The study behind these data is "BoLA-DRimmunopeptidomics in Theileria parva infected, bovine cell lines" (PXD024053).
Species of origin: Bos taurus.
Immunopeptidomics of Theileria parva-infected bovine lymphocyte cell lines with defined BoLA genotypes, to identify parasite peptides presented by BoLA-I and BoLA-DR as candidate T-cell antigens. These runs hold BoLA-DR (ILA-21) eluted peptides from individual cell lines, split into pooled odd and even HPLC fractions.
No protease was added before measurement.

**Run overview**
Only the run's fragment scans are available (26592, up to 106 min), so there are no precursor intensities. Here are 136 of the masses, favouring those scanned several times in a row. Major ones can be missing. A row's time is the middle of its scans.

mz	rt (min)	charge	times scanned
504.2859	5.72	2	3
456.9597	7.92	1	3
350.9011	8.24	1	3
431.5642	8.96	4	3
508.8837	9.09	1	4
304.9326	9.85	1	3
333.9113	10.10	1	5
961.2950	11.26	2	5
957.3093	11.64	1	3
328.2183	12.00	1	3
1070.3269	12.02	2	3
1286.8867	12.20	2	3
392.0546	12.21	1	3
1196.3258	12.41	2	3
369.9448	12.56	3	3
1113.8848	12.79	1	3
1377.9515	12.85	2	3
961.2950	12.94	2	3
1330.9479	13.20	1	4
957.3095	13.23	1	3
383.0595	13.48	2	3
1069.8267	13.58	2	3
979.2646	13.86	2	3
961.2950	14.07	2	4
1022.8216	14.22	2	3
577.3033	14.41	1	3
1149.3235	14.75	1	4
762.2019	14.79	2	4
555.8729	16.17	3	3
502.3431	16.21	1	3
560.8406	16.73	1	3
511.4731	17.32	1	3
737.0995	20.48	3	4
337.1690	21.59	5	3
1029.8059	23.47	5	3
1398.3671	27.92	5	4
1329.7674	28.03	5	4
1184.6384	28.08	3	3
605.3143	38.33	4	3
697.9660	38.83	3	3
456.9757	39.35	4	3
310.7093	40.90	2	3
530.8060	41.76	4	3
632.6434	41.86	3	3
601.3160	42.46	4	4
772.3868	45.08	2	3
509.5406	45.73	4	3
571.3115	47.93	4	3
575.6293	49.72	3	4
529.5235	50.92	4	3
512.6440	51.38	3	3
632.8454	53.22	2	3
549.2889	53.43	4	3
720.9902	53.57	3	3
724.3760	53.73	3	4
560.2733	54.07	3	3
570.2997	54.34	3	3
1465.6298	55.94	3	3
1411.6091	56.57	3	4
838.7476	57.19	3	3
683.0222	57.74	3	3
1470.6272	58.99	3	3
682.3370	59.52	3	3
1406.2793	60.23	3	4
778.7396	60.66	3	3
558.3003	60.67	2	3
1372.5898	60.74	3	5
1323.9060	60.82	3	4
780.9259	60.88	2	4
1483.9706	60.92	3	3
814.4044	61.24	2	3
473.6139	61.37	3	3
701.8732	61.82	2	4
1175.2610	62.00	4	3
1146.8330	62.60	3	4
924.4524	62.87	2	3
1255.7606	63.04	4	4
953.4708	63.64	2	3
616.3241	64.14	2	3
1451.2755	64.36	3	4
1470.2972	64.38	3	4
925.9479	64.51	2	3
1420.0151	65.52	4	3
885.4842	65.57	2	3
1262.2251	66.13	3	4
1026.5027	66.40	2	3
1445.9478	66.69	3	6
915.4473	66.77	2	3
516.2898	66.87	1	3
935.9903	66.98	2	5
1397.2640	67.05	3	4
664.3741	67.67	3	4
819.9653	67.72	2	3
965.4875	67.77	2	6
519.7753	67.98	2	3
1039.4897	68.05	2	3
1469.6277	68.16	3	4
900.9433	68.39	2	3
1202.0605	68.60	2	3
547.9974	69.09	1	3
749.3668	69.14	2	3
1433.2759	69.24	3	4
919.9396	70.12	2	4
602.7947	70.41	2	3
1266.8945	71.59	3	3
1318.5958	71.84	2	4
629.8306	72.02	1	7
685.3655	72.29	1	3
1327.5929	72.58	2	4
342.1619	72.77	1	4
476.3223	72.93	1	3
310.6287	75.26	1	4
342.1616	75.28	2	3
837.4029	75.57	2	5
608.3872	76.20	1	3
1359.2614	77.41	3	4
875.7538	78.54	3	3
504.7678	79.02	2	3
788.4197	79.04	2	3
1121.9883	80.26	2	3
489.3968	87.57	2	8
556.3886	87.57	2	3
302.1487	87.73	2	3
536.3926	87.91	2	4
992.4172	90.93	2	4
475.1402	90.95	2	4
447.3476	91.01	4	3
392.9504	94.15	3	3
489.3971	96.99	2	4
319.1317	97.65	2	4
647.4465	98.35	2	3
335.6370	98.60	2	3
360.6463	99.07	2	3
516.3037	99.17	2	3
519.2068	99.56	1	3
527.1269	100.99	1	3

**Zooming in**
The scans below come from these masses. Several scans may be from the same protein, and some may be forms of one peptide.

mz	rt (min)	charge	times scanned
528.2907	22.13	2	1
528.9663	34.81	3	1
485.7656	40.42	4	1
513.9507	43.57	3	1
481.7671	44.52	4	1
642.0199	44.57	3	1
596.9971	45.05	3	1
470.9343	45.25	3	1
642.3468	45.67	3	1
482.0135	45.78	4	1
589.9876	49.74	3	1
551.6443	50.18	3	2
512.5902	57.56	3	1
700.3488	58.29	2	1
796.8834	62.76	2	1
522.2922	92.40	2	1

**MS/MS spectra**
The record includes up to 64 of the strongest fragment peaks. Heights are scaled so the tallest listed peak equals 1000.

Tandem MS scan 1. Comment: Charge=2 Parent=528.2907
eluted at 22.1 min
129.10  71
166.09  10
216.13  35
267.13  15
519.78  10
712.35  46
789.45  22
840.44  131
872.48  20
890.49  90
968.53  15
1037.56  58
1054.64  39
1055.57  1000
Ions assigned: y_1+ = 166.09; b_2+ = 216.13; y_2+ = 267.13; y_6+ = 712.35; b_7+ = 789.45; y_7+ = 840.44; b_8-H2O+ = 872.48; b_8+ = 890.49; y_8+ = 968.53; parent+ = 1055.57
Rank 1: SKKTKSETF (prob. 98%)
Source protein: Exosome complex component 10 (EXOSC10, E1BMZ5)

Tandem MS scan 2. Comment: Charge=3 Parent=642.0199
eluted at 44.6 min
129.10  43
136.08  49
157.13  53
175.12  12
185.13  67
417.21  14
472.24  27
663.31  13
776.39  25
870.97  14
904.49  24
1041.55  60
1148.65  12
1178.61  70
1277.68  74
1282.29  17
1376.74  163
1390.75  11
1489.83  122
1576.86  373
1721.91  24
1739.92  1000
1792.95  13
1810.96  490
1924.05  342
Ions assigned: immonium Y = 136.08; a_2+ = 157.13; y_1+ = 175.12; b_2+ = 185.13; b_4-H2O+ = 417.21; y_5+ = 663.31; y_6+ = 776.39; y_7+ = 904.49; y_8+ = 1041.55; b_10+ = 1148.65; y_9+ = 1178.61; y_10+ = 1277.68; y_11+ = 1376.74; y_12+ = 1489.83; y_13+ = 1576.86; y_14-H2O+ = 1721.91; y_14+ = 1739.92; y_15-H2O+ = 1792.95; y_15+ = 1810.96; parent+ = 1924.05
Rank 1: IAYSIVVHHKIEMLDR (prob. 99%)
Source protein: Beta-1,3-galactosyl-O-glycosyl-glycoprotein beta-1,6-N-acetylglucosaminyltransferase (GCNT1, Q92180)

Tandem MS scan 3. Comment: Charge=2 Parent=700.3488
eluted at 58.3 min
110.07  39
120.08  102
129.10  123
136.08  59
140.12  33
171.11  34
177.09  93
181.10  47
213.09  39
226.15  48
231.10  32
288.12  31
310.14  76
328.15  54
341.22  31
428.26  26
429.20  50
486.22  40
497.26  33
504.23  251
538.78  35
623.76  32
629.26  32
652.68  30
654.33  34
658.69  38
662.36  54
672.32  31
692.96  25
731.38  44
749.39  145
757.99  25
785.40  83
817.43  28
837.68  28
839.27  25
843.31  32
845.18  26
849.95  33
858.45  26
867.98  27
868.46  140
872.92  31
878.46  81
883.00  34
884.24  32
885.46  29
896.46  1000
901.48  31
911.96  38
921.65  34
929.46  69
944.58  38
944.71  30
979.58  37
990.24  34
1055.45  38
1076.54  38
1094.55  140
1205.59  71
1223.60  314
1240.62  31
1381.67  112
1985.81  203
Ions assigned: immonium F = 120.08; y_2+ = 177.09; int. TE-H2O = 213.09; int. TE = 231.10; y_3-H2O+ = 288.12; int. PTE-H2O = 310.14; int. PTE = 328.15; b_4+ = 428.26; int. PTET = 429.20; y_5-H2O+ = 486.22; b_9++ = 497.26; y_5+ = 504.23; b_10-H2O++ = 538.78; b_6+ = 662.36; b_7-H2O+ = 731.38; b_7+ = 749.39; a_8+ = 868.46; b_8+ = 896.46; b_10-H2O+ = 1076.54; b_10+ = 1094.55; b_11-H2O+ = 1205.59; b_11+ = 1223.60
Rank 1: RSLASFSFPTETG (prob. 99%)
Source protein: T-cell immunoreceptor with Ig and ITIM domains (TIGIT, E1BF67)

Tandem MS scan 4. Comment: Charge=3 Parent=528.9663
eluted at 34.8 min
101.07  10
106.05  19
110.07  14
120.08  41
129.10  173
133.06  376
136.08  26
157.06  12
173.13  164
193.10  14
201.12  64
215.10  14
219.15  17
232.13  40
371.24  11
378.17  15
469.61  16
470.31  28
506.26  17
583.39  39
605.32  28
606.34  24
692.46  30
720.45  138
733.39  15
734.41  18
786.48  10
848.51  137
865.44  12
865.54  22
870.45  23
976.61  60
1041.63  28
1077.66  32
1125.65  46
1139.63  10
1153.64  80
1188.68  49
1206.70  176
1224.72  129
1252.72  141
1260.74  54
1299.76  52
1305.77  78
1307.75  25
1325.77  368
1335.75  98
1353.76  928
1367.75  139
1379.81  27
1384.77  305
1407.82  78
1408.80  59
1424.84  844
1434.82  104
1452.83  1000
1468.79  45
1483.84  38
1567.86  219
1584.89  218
Ions assigned: immonium Q = 101.07; immonium H = 110.07; immonium F = 120.08; y_1+ = 133.06; a_2+ = 173.13; b_2+ = 201.12; y_2-NH3+ = 215.10; y_2+ = 232.13; int. TEF = 378.17; b_4+ = 470.31; int. KTEF = 506.26; b_5+ = 583.39; a_6+ = 692.46; b_6+ = 720.45; b_7+ = 848.51; y_7+ = 865.44; b_8+ = 976.61; b_9+ = 1077.66; b_10-H2O+ = 1188.68; b_10+ = 1206.70; a_11+ = 1325.77; b_11-H2O+ = 1335.75; b_11+ = 1353.76; y_11-NH3+ = 1367.75; y_11+ = 1384.77; a_12+ = 1424.84; b_12-H2O+ = 1434.82; b_12+ = 1452.83; y_12+ = 1483.84; parent+ = 1584.89
Rank 1: TVLRIHQKTEFVN (prob. 99%)
Source protein: Beta-1,3-galactosyl-O-glycosyl-glycoprotein beta-1,6-N-acetylglucosaminyltransferase (GCNT1, Q92180)

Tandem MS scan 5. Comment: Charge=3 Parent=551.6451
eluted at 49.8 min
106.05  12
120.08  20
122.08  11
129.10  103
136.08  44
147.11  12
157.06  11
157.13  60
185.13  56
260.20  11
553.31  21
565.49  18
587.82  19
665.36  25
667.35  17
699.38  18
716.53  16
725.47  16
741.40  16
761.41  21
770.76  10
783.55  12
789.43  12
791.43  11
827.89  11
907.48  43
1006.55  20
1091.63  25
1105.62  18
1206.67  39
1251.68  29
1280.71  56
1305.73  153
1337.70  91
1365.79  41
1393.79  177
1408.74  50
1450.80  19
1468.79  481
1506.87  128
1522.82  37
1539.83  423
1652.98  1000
Against scan 2, the neutral mass is about 271.12 Da lighter. Shared peaks include that scan's b_2+. Moved by the same mass: that scan's y_9+ to 907.48 (y_7+ here), y_10+ to 1006.55 (y_8+ here), y_11+ to 1105.62 (y_9+ here), y_13+ to 1305.73 (y_11+ here), y_14+ to 1468.79 (y_12+ here).
Ions assigned: immonium Y = 136.08; a_2+ = 157.13; b_2+ = 185.13; y_9++ = 553.31; b_13++ = 761.41; y_7+ = 907.48; y_8+ = 1006.55; y_9+ = 1105.62; y_11+ = 1305.73; y_12-H2O+ = 1450.80; y_12+ = 1468.79; y_13-NH3+ = 1522.82; y_13+ = 1539.83
Rank 1: IAYSIVVHHKIEML (prob. 99%)
Source protein: Beta-1,3-galactosyl-O-glycosyl-glycoprotein beta-1,6-N-acetylglucosaminyltransferase (GCNT1, Q92180)

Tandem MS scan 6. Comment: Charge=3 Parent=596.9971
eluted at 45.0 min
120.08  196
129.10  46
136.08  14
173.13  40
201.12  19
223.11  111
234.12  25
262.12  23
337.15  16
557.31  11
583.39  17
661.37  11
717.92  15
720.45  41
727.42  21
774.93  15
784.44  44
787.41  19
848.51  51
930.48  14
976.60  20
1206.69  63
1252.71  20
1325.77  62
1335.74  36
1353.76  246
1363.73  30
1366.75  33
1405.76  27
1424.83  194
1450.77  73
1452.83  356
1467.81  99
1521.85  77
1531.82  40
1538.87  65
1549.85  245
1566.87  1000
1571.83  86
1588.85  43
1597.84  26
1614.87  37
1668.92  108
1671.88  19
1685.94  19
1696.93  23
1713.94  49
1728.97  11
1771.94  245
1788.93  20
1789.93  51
Compared with scan 4, this peptide measures about 204.09 Da heavier. Shared peaks include scan 4's b_2+, b_5+, b_6+, b_7+, b_8+, b_10+, b_11+ and b_12+. Shifted by that mass: that scan's y_1+ to 337.15 (y_3+ here), y_11+ to 1588.85 (y_13+ here).
Ions assigned: immonium F = 120.08; a_2+ = 173.13; b_2+ = 201.12; y_2+ = 223.11; int. NF-CO = 234.12; int. NF = 262.12; y_3+ = 337.15; b_5+ = 583.39; b_12-H2O++ = 717.92; b_6+ = 720.45; b_13-H2O++ = 774.93; b_7+ = 848.51; b_8+ = 976.60; b_10+ = 1206.69; a_11+ = 1325.77; b_11-H2O+ = 1335.74; b_11+ = 1353.76; a_12+ = 1424.83; b_12+ = 1452.83; a_13+ = 1538.87; b_13-NH3+ = 1549.85; b_13+ = 1566.87; y_13-NH3+ = 1571.83; y_13+ = 1588.85; a_14+ = 1685.94; b_14+ = 1713.94
Rank 1: TVLRIHQKTEFVNFG (prob. 99%)
Source protein: Beta-1,3-galactosyl-O-glycosyl-glycoprotein beta-1,6-N-acetylglucosaminyltransferase (GCNT1, Q92180)

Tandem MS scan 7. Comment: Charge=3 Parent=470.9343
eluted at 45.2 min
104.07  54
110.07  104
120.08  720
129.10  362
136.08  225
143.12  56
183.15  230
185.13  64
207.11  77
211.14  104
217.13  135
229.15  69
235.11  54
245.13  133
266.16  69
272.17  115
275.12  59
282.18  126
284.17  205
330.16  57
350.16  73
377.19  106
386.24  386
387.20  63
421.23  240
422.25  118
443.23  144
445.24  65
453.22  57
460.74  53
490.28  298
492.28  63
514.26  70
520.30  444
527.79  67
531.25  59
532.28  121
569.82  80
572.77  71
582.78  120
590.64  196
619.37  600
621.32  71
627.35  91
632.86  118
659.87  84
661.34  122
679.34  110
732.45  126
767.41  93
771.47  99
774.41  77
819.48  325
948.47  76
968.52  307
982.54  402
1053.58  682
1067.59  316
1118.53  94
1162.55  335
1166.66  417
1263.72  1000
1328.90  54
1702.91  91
Ions assigned: immonium H = 110.07; immonium F = 120.08; y_1-H2O+ = 129.10; immonium Y = 136.08; int. PI-CO = 183.15; int. IA = 185.13; int. AY-CO = 207.11; int. PI = 211.14; a_2+ = 217.13; int. AY = 235.11; b_2+ = 245.13; y_2-H2O+ = 266.16; int. HH = 275.12; int. PIA = 282.18; y_2+ = 284.17; y_3+ = 421.23; int. PIAY = 445.24; y_4+ = 520.30; int. PIAYS = 532.28; y_5+ = 619.37; b_6-H2O+ = 661.34; b_6+ = 679.34; y_6+ = 732.45; b_7-H2O+ = 774.41; y_7+ = 819.48; y_8+ = 982.54; y_9+ = 1053.58; y_10+ = 1166.66; y_11+ = 1263.72
Rank 1: FPIAYSIVVHHK (prob. 99%)
Source protein: Beta-1,3-galactosyl-O-glycosyl-glycoprotein beta-1,6-N-acetylglucosaminyltransferase (GCNT1, Q92180)
Another precursor seems to contribute: KPMSQMRMATPMLMRA [z=4] - y_3+ = 377.19; y_4+ = 490.28; y_5+ = 621.32; b_10+ = 1162.55

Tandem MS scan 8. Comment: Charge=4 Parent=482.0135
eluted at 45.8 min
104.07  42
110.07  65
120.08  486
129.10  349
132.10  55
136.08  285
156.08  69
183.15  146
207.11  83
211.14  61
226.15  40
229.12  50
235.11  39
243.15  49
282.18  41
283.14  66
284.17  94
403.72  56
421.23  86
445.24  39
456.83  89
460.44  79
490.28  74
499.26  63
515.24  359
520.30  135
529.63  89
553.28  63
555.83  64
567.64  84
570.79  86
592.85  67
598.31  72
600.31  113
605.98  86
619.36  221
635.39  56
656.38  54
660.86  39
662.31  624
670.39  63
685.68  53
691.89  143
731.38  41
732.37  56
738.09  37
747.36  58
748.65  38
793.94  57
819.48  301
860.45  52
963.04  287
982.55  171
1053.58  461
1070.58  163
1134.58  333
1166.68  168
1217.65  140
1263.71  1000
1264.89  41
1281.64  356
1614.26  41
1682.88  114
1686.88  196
Relative to scan 7, this peptide measures about 514.24 Da heavier. Recurring here: scan 7's y_2+, y_3+, y_4+, y_5+, y_7+, y_8+, y_9+ and y_11+.
Ions assigned: immonium H = 110.07; immonium F = 120.08; y_1-H2O+ = 129.10; immonium Y = 136.08; int. PI-CO = 183.15; int. AY-CO = 207.11; int. PI = 211.14; int. AY = 235.11; int. PIA = 282.18; y_2+ = 284.17; y_3+ = 421.23; int. PIAY = 445.24; b_5+ = 515.24; y_4+ = 520.30; y_5+ = 619.36; b_6+ = 662.31; y_7+ = 819.48; y_8+ = 982.55; y_9+ = 1053.58; y_11+ = 1263.71
Rank 1: KEEAGFPIAYSIVVHHK (prob. 99%)
Source protein: Beta-1,3-galactosyl-O-glycosyl-glycoprotein beta-1,6-N-acetylglucosaminyltransferase (GCNT1, Q92180)

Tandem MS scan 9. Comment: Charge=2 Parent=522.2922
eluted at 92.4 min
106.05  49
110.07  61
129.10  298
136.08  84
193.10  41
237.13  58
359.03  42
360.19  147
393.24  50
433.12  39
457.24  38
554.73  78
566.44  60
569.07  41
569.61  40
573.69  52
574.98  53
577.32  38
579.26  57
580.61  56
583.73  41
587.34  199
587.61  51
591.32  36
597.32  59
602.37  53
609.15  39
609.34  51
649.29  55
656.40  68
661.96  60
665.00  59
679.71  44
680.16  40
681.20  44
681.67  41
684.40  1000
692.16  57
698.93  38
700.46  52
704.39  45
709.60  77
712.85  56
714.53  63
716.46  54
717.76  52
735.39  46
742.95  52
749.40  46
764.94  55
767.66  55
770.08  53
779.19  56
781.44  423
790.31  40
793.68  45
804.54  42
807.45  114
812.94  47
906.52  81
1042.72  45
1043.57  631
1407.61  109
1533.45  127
Ions assigned: immonium H = 110.07; b_2+ = 237.13; y_3+ = 360.19; b_3+ = 393.24; y_4+ = 457.24; b_5+ = 587.34; a_6+ = 656.40; b_6+ = 684.40; b_7+ = 781.44; y_7+ = 807.45; y_8+ = 906.52; parent+ = 1043.57
Rank 1: HVRPPPPPF (prob. 95%)
Source protein: BEN domain containing 4 (BEND4, E1BIW2)

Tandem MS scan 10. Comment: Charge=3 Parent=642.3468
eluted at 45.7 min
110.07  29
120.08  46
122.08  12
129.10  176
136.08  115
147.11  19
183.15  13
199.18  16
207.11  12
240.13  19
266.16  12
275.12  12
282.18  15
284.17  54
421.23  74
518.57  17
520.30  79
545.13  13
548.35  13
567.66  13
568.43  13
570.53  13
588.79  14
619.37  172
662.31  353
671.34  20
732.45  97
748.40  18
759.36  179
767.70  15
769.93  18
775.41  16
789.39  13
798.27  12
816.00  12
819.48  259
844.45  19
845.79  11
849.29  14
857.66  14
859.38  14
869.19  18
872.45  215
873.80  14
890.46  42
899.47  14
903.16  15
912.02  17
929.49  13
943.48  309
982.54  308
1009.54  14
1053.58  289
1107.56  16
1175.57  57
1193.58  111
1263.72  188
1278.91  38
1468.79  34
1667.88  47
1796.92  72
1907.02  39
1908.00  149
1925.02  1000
Same neutral mass as scan 8, in a different charge state and at about the same time. The peaks in common include that scan's y_2+, y_3+, y_4+, y_5+, y_7+, y_8+, y_9+ and y_11+.
Ions assigned: immonium H = 110.07; immonium F = 120.08; y_1-H2O+ = 129.10; immonium Y = 136.08; y_1+ = 147.11; b_2-H2O+ = 240.13; y_2-H2O+ = 266.16; int. HH = 275.12; int. PIA = 282.18; y_2+ = 284.17; y_3+ = 421.23; y_4+ = 520.30; y_5+ = 619.37; b_6+ = 662.31; y_6+ = 732.45; b_7+ = 759.36; y_14++ = 769.93; y_7+ = 819.48; a_8+ = 844.45; b_8+ = 872.45; y_16-NH3++ = 890.46; b_9+ = 943.48; y_8+ = 982.54; y_9+ = 1053.58; b_11-H2O+ = 1175.57; b_11+ = 1193.58; y_11+ = 1263.72; y_15+ = 1667.88; y_16+ = 1796.92; parent+ = 1925.02
Rank 1: KEEAGFPIAYSIVVHHK (prob. 99%)
Source protein: Beta-1,3-galactosyl-O-glycosyl-glycoprotein beta-1,6-N-acetylglucosaminyltransferase (GCNT1, Q92180)

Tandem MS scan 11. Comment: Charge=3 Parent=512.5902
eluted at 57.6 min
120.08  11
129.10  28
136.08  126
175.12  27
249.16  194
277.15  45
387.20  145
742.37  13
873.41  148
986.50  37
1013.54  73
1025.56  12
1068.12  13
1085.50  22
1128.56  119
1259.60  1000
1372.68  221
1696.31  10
Ions assigned: immonium Y = 136.08; y_1+ = 175.12; a_2+ = 249.16; b_2+ = 277.15; y_3+ = 387.20; y_8+ = 1013.54; y_9+ = 1128.56; y_10+ = 1259.60; y_11+ = 1372.68
Rank 1: YIMDLERLDPDR (prob. 99%)
Source protein: Tyrosine-protein kinase (JAK3, E1BEL4)

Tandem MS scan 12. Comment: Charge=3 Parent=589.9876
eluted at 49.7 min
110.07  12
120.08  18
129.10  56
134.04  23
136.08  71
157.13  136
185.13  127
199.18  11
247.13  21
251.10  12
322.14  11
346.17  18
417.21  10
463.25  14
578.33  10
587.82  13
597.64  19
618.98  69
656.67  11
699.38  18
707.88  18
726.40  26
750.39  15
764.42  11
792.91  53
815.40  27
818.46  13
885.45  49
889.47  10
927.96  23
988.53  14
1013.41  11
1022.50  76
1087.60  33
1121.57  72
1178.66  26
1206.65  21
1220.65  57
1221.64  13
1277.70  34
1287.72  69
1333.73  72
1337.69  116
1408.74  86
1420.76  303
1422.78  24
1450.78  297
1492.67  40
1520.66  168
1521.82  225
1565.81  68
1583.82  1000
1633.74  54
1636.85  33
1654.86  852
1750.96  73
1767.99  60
Compared with scan 5, the neutral mass is about 115.03 Da heavier. The peaks in common include that scan's b_2+. Shifted by that mass: that scan's y_7+ to 1022.50 (y_8+ here), y_8+ to 1121.57 (y_9+ here), y_9+ to 1220.65 (y_10+ here), y_11+ to 1420.76 (y_12+ here), y_12+ to 1583.82 (y_13+ here).
Ions assigned: immonium H = 110.07; y_1+ = 134.04; immonium Y = 136.08; a_2+ = 157.13; b_2+ = 185.13; y_2+ = 247.13; int. YS = 251.10; int. AYS = 322.14; b_4-H2O+ = 417.21; int. YSIV = 463.25; y_7+ = 885.45; y_8+ = 1022.50; y_9+ = 1121.57; y_10+ = 1220.65; y_11+ = 1333.73; y_12+ = 1420.76; b_13+ = 1521.82; y_13-H2O+ = 1565.81; y_13+ = 1583.82; y_14-H2O+ = 1636.85; y_14+ = 1654.86
Rank 1: IAYSIVVHHKIEMLD (prob. 99%)
Source protein: Beta-1,3-galactosyl-O-glycosyl-glycoprotein beta-1,6-N-acetylglucosaminyltransferase (GCNT1, Q92180)

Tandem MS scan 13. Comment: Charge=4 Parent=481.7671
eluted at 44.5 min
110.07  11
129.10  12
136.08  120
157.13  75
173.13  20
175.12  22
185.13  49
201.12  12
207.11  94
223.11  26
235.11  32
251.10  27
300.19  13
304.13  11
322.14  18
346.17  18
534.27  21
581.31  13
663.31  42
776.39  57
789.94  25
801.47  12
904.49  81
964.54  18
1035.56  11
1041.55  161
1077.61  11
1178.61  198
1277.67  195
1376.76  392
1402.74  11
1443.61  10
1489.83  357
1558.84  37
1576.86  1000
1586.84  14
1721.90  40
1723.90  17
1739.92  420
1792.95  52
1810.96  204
The same neutral mass as scan 2, in a different charge state and at about the same time. Shared peaks include that scan's y_7+, y_8+, y_9+, y_10+, y_12+, y_13+, y_14+ and y_15+.
Ions assigned: immonium H = 110.07; immonium Y = 136.08; a_2+ = 157.13; int. SI-CO = 173.13; y_1+ = 175.12; b_2+ = 185.13; int. SI = 201.12; int. AY-CO = 207.11; int. YS-CO = 223.11; int. AY = 235.11; int. YS = 251.10; int. SIV = 300.19; int. AYS-H2O = 304.13; int. AYS = 322.14; y_4+ = 534.27; y_5+ = 663.31; y_6+ = 776.39; y_7+ = 904.49; y_8+ = 1041.55; y_9+ = 1178.61; y_10+ = 1277.67; y_12+ = 1489.83; y_13-H2O+ = 1558.84; y_13+ = 1576.86; y_14-H2O+ = 1721.90; y_14+ = 1739.92; y_15-H2O+ = 1792.95; y_15+ = 1810.96
Rank 1: IAYSIVVHHKIEMLDR (prob. 99%)
Source protein: Beta-1,3-galactosyl-O-glycosyl-glycoprotein beta-1,6-N-acetylglucosaminyltransferase (GCNT1, Q92180)

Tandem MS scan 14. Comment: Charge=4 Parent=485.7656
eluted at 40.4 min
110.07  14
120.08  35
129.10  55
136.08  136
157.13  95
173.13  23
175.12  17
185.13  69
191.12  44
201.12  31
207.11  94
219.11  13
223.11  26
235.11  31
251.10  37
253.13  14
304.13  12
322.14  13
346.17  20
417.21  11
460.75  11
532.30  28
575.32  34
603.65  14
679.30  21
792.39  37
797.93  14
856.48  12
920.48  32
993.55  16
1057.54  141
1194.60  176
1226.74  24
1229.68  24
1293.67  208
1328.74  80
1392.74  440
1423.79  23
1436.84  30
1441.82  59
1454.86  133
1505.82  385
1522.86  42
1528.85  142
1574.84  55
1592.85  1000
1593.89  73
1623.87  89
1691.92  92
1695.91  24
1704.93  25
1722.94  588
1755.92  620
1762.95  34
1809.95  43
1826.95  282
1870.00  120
Compared with scan 13, this peptide measures about 15.99 Da heavier. The peaks in common include scan 13's b_2+ and y_1+. Moved by the same mass: scan 13's y_5+ to 679.30, y_6+ to 792.39, y_7+ to 920.48, y_8+ to 1057.54, y_9+ to 1194.60.
Ions assigned: immonium H = 110.07; immonium Y = 136.08; a_2+ = 157.13; int. SI-CO = 173.13; y_1+ = 175.12; b_2+ = 185.13; int. SI = 201.12; int. AY-CO = 207.11; int. YS-CO = 223.11; int. AY = 235.11; int. YS = 251.10; int. AYS-H2O = 304.13; int. AYS = 322.14; b_4-H2O+ = 417.21; y_7++ = 460.75; y_5+ = 679.30; y_6+ = 792.39; y_7-CH4SO+ = 856.48; y_7+ = 920.48; y_8-CH4SO+ = 993.55; y_8+ = 1057.54; y_9+ = 1194.60; y_10+ = 1293.67; y_11-CH4SO+ = 1328.74; y_11+ = 1392.74; y_12-CH4SO+ = 1441.82; y_12+ = 1505.82; y_13-CH4SO+ = 1528.85; y_13-H2O+ = 1574.84; y_13+ = 1592.85; y_14-CH4SO+ = 1691.92; y_14+ = 1755.92; y_15-CH4SO+ = 1762.95; y_15+ = 1826.95
Rank 1: IAYSIVVHHKIEM[Oxidation]LDR (prob. 99%)
Source protein: Beta-1,3-galactosyl-O-glycosyl-glycoprotein beta-1,6-N-acetylglucosaminyltransferase (GCNT1, Q92180)

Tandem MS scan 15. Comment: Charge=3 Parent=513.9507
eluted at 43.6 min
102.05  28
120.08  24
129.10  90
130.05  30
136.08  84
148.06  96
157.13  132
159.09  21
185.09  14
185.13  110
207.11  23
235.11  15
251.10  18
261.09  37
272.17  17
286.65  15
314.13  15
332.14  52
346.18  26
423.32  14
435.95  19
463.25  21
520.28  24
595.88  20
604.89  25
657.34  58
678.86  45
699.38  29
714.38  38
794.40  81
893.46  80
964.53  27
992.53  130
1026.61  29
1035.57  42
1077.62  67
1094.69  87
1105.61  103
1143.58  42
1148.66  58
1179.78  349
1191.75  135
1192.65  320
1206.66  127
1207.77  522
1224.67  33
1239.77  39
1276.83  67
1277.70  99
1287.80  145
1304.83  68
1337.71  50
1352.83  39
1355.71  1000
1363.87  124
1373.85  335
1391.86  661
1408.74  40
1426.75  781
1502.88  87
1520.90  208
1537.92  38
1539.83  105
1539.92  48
Compared with scan 5, the neutral mass is about 113.08 Da lighter. The peaks in common include scan 5's b_2+. Moved by the same mass: that scan's y_7+ to 794.40 (y_6+ here), y_8+ to 893.46 (y_7+ here), y_9+ to 992.53 (y_8+ here), y_11+ to 1192.65 (y_10+ here), y_12+ to 1355.71 (y_11+ here).
Ions assigned: immonium E = 102.05; immonium Y = 136.08; a_2+ = 157.13; b_2+ = 185.13; int. AY-CO = 207.11; int. AY = 235.11; int. YS = 251.10; y_2-H2O+ = 261.09; int. YSIV = 463.25; y_4+ = 520.28; y_5+ = 657.34; y_6+ = 794.40; y_7+ = 893.46; y_8+ = 992.53; y_9+ = 1105.61; b_10+ = 1148.66; y_10+ = 1192.65; y_11-H2O+ = 1337.71; y_11+ = 1355.71; y_12-H2O+ = 1408.74; y_12+ = 1426.75; parent+ = 1539.83
Rank 1: IAYSIVVHHKIEM (prob. 99%)
Source protein: Beta-1,3-galactosyl-O-glycosyl-glycoprotein beta-1,6-N-acetylglucosaminyltransferase (GCNT1, Q92180)

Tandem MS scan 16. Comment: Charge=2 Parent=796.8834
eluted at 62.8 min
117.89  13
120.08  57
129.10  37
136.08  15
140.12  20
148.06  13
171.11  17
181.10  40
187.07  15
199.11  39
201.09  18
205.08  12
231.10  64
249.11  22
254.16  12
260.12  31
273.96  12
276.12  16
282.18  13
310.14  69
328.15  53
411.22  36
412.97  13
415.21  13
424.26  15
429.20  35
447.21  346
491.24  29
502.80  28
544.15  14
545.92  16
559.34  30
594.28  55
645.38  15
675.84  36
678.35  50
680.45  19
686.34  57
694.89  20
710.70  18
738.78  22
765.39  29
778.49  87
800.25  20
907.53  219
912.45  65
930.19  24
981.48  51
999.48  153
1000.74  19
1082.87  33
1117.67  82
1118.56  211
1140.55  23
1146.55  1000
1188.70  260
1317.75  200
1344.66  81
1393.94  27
Ions assigned: immonium F = 120.08; immonium Y = 136.08; int. PT-CO = 171.11; int. PT-H2O = 181.10; int. PT = 199.11; y_2-H2O+ = 231.10; y_2+ = 249.11; int. PTE-H2O = 310.14; int. PTE = 328.15; y_4-H2O+ = 429.20; y_4+ = 447.21; b_9-H2O++ = 491.24; y_5+ = 594.28; b_6+ = 678.35; b_7+ = 765.39; b_8+ = 912.45; b_9-H2O+ = 981.48; b_9+ = 999.48; a_10+ = 1118.56; b_10+ = 1146.55; b_12+ = 1344.66
Rank 1: SYRSLASFSFPTET (prob. 90%)
Source protein: T-cell immunoreceptor with Ig and ITIM domains (TIGIT, E1BF67)
Another precursor seems to contribute: AGPAVRLIEPLAEAGE [z=2] - y_1+ = 148.06; y_2+ = 205.08; y_3+ = 276.12; y_7+ = 686.34; b_8+ = 778.49; b_9+ = 907.53; b_11+ = 1117.67; b_12+ = 1188.70; b_13+ = 1317.75

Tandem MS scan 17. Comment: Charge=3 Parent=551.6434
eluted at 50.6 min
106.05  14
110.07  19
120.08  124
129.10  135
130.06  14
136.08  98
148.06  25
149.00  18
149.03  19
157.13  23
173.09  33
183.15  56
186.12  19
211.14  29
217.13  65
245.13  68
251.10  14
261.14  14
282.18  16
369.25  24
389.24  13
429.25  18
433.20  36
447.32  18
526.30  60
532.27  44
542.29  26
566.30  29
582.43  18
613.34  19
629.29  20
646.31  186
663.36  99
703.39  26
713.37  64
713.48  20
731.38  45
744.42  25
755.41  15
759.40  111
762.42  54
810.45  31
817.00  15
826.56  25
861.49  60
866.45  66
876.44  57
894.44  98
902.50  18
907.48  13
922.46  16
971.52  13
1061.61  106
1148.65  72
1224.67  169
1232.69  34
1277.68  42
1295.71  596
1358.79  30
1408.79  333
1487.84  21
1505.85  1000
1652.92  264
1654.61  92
Compared with scan 7, this peptide measures about 242.13 Da heavier. Recurring here: that scan's b_2+. Shifted by that mass: that scan's y_2+ to 526.30 (y_4+ here), y_3+ to 663.36 (y_5+ here), y_4+ to 762.42 (y_6+ here), y_5+ to 861.49 (y_7+ here), y_7+ to 1061.61 (y_9+ here).
Ions assigned: immonium H = 110.07; immonium F = 120.08; immonium Y = 136.08; y_1+ = 148.06; int. PI-CO = 183.15; int. PI = 211.14; a_2+ = 217.13; b_2+ = 245.13; int. YS = 251.10; y_2+ = 261.14; int. PIA = 282.18; y_3+ = 389.24; b_4+ = 429.25; y_4+ = 526.30; y_5+ = 663.36; y_6+ = 762.42; y_7+ = 861.49; y_9+ = 1061.61; y_10+ = 1224.67; y_11+ = 1295.71; y_12+ = 1408.79; b_13-H2O+ = 1487.84; b_13+ = 1505.85; parent+ = 1652.92
Rank 1: FPIAYSIVVHHKIE (prob. 99%)
Source protein: Beta-1,3-galactosyl-O-glycosyl-glycoprotein beta-1,6-N-acetylglucosaminyltransferase (GCNT1, Q92180)

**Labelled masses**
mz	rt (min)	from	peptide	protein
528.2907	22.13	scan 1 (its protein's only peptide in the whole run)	SKKTKSETF	EXOSC10 (rests on one peptide)
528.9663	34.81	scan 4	TVLRIHQKTEFVN	GCNT1
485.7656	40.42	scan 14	IAYSIVVHHKIEM[Oxidation]LDR	GCNT1
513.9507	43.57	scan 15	IAYSIVVHHKIEM	GCNT1
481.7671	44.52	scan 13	IAYSIVVHHKIEMLDR	GCNT1
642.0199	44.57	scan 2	IAYSIVVHHKIEMLDR	GCNT1
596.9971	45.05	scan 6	TVLRIHQKTEFVNFG	GCNT1
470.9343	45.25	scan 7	FPIAYSIVVHHK	GCNT1
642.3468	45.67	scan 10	KEEAGFPIAYSIVVHHK	GCNT1
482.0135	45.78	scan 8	KEEAGFPIAYSIVVHHK	GCNT1
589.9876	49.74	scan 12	IAYSIVVHHKIEMLD	GCNT1
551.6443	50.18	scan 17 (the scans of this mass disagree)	FPIAYSIVVHHKIE	GCNT1
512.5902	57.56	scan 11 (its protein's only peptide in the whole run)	YIMDLERLDPDR	JAK3 (rests on one peptide)
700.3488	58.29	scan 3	RSLASFSFPTETG	TIGIT
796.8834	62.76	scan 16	SYRSLASFSFPTET	TIGIT
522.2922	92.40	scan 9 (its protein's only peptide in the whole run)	HVRPPPPPF	BEND4 (rests on one peptide)

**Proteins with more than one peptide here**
- Scans 2, 4, 5, 6, 7, 8, 10, 12, 13, 14, 15 and 17: 9 peptides of Beta-1,3-galactosyl-O-glycosyl-glycoprotein beta-1,6-N-acetylglucosaminyltransferase (GCNT1, Q92180). These scans cover residues 30-44 and 116-138 of its 427 residues.
- Scans 3 and 16: 2 peptides of T-cell immunoreceptor with Ig and ITIM domains (TIGIT, E1BF67). These scans cover residues 229-243 of its 243 residues.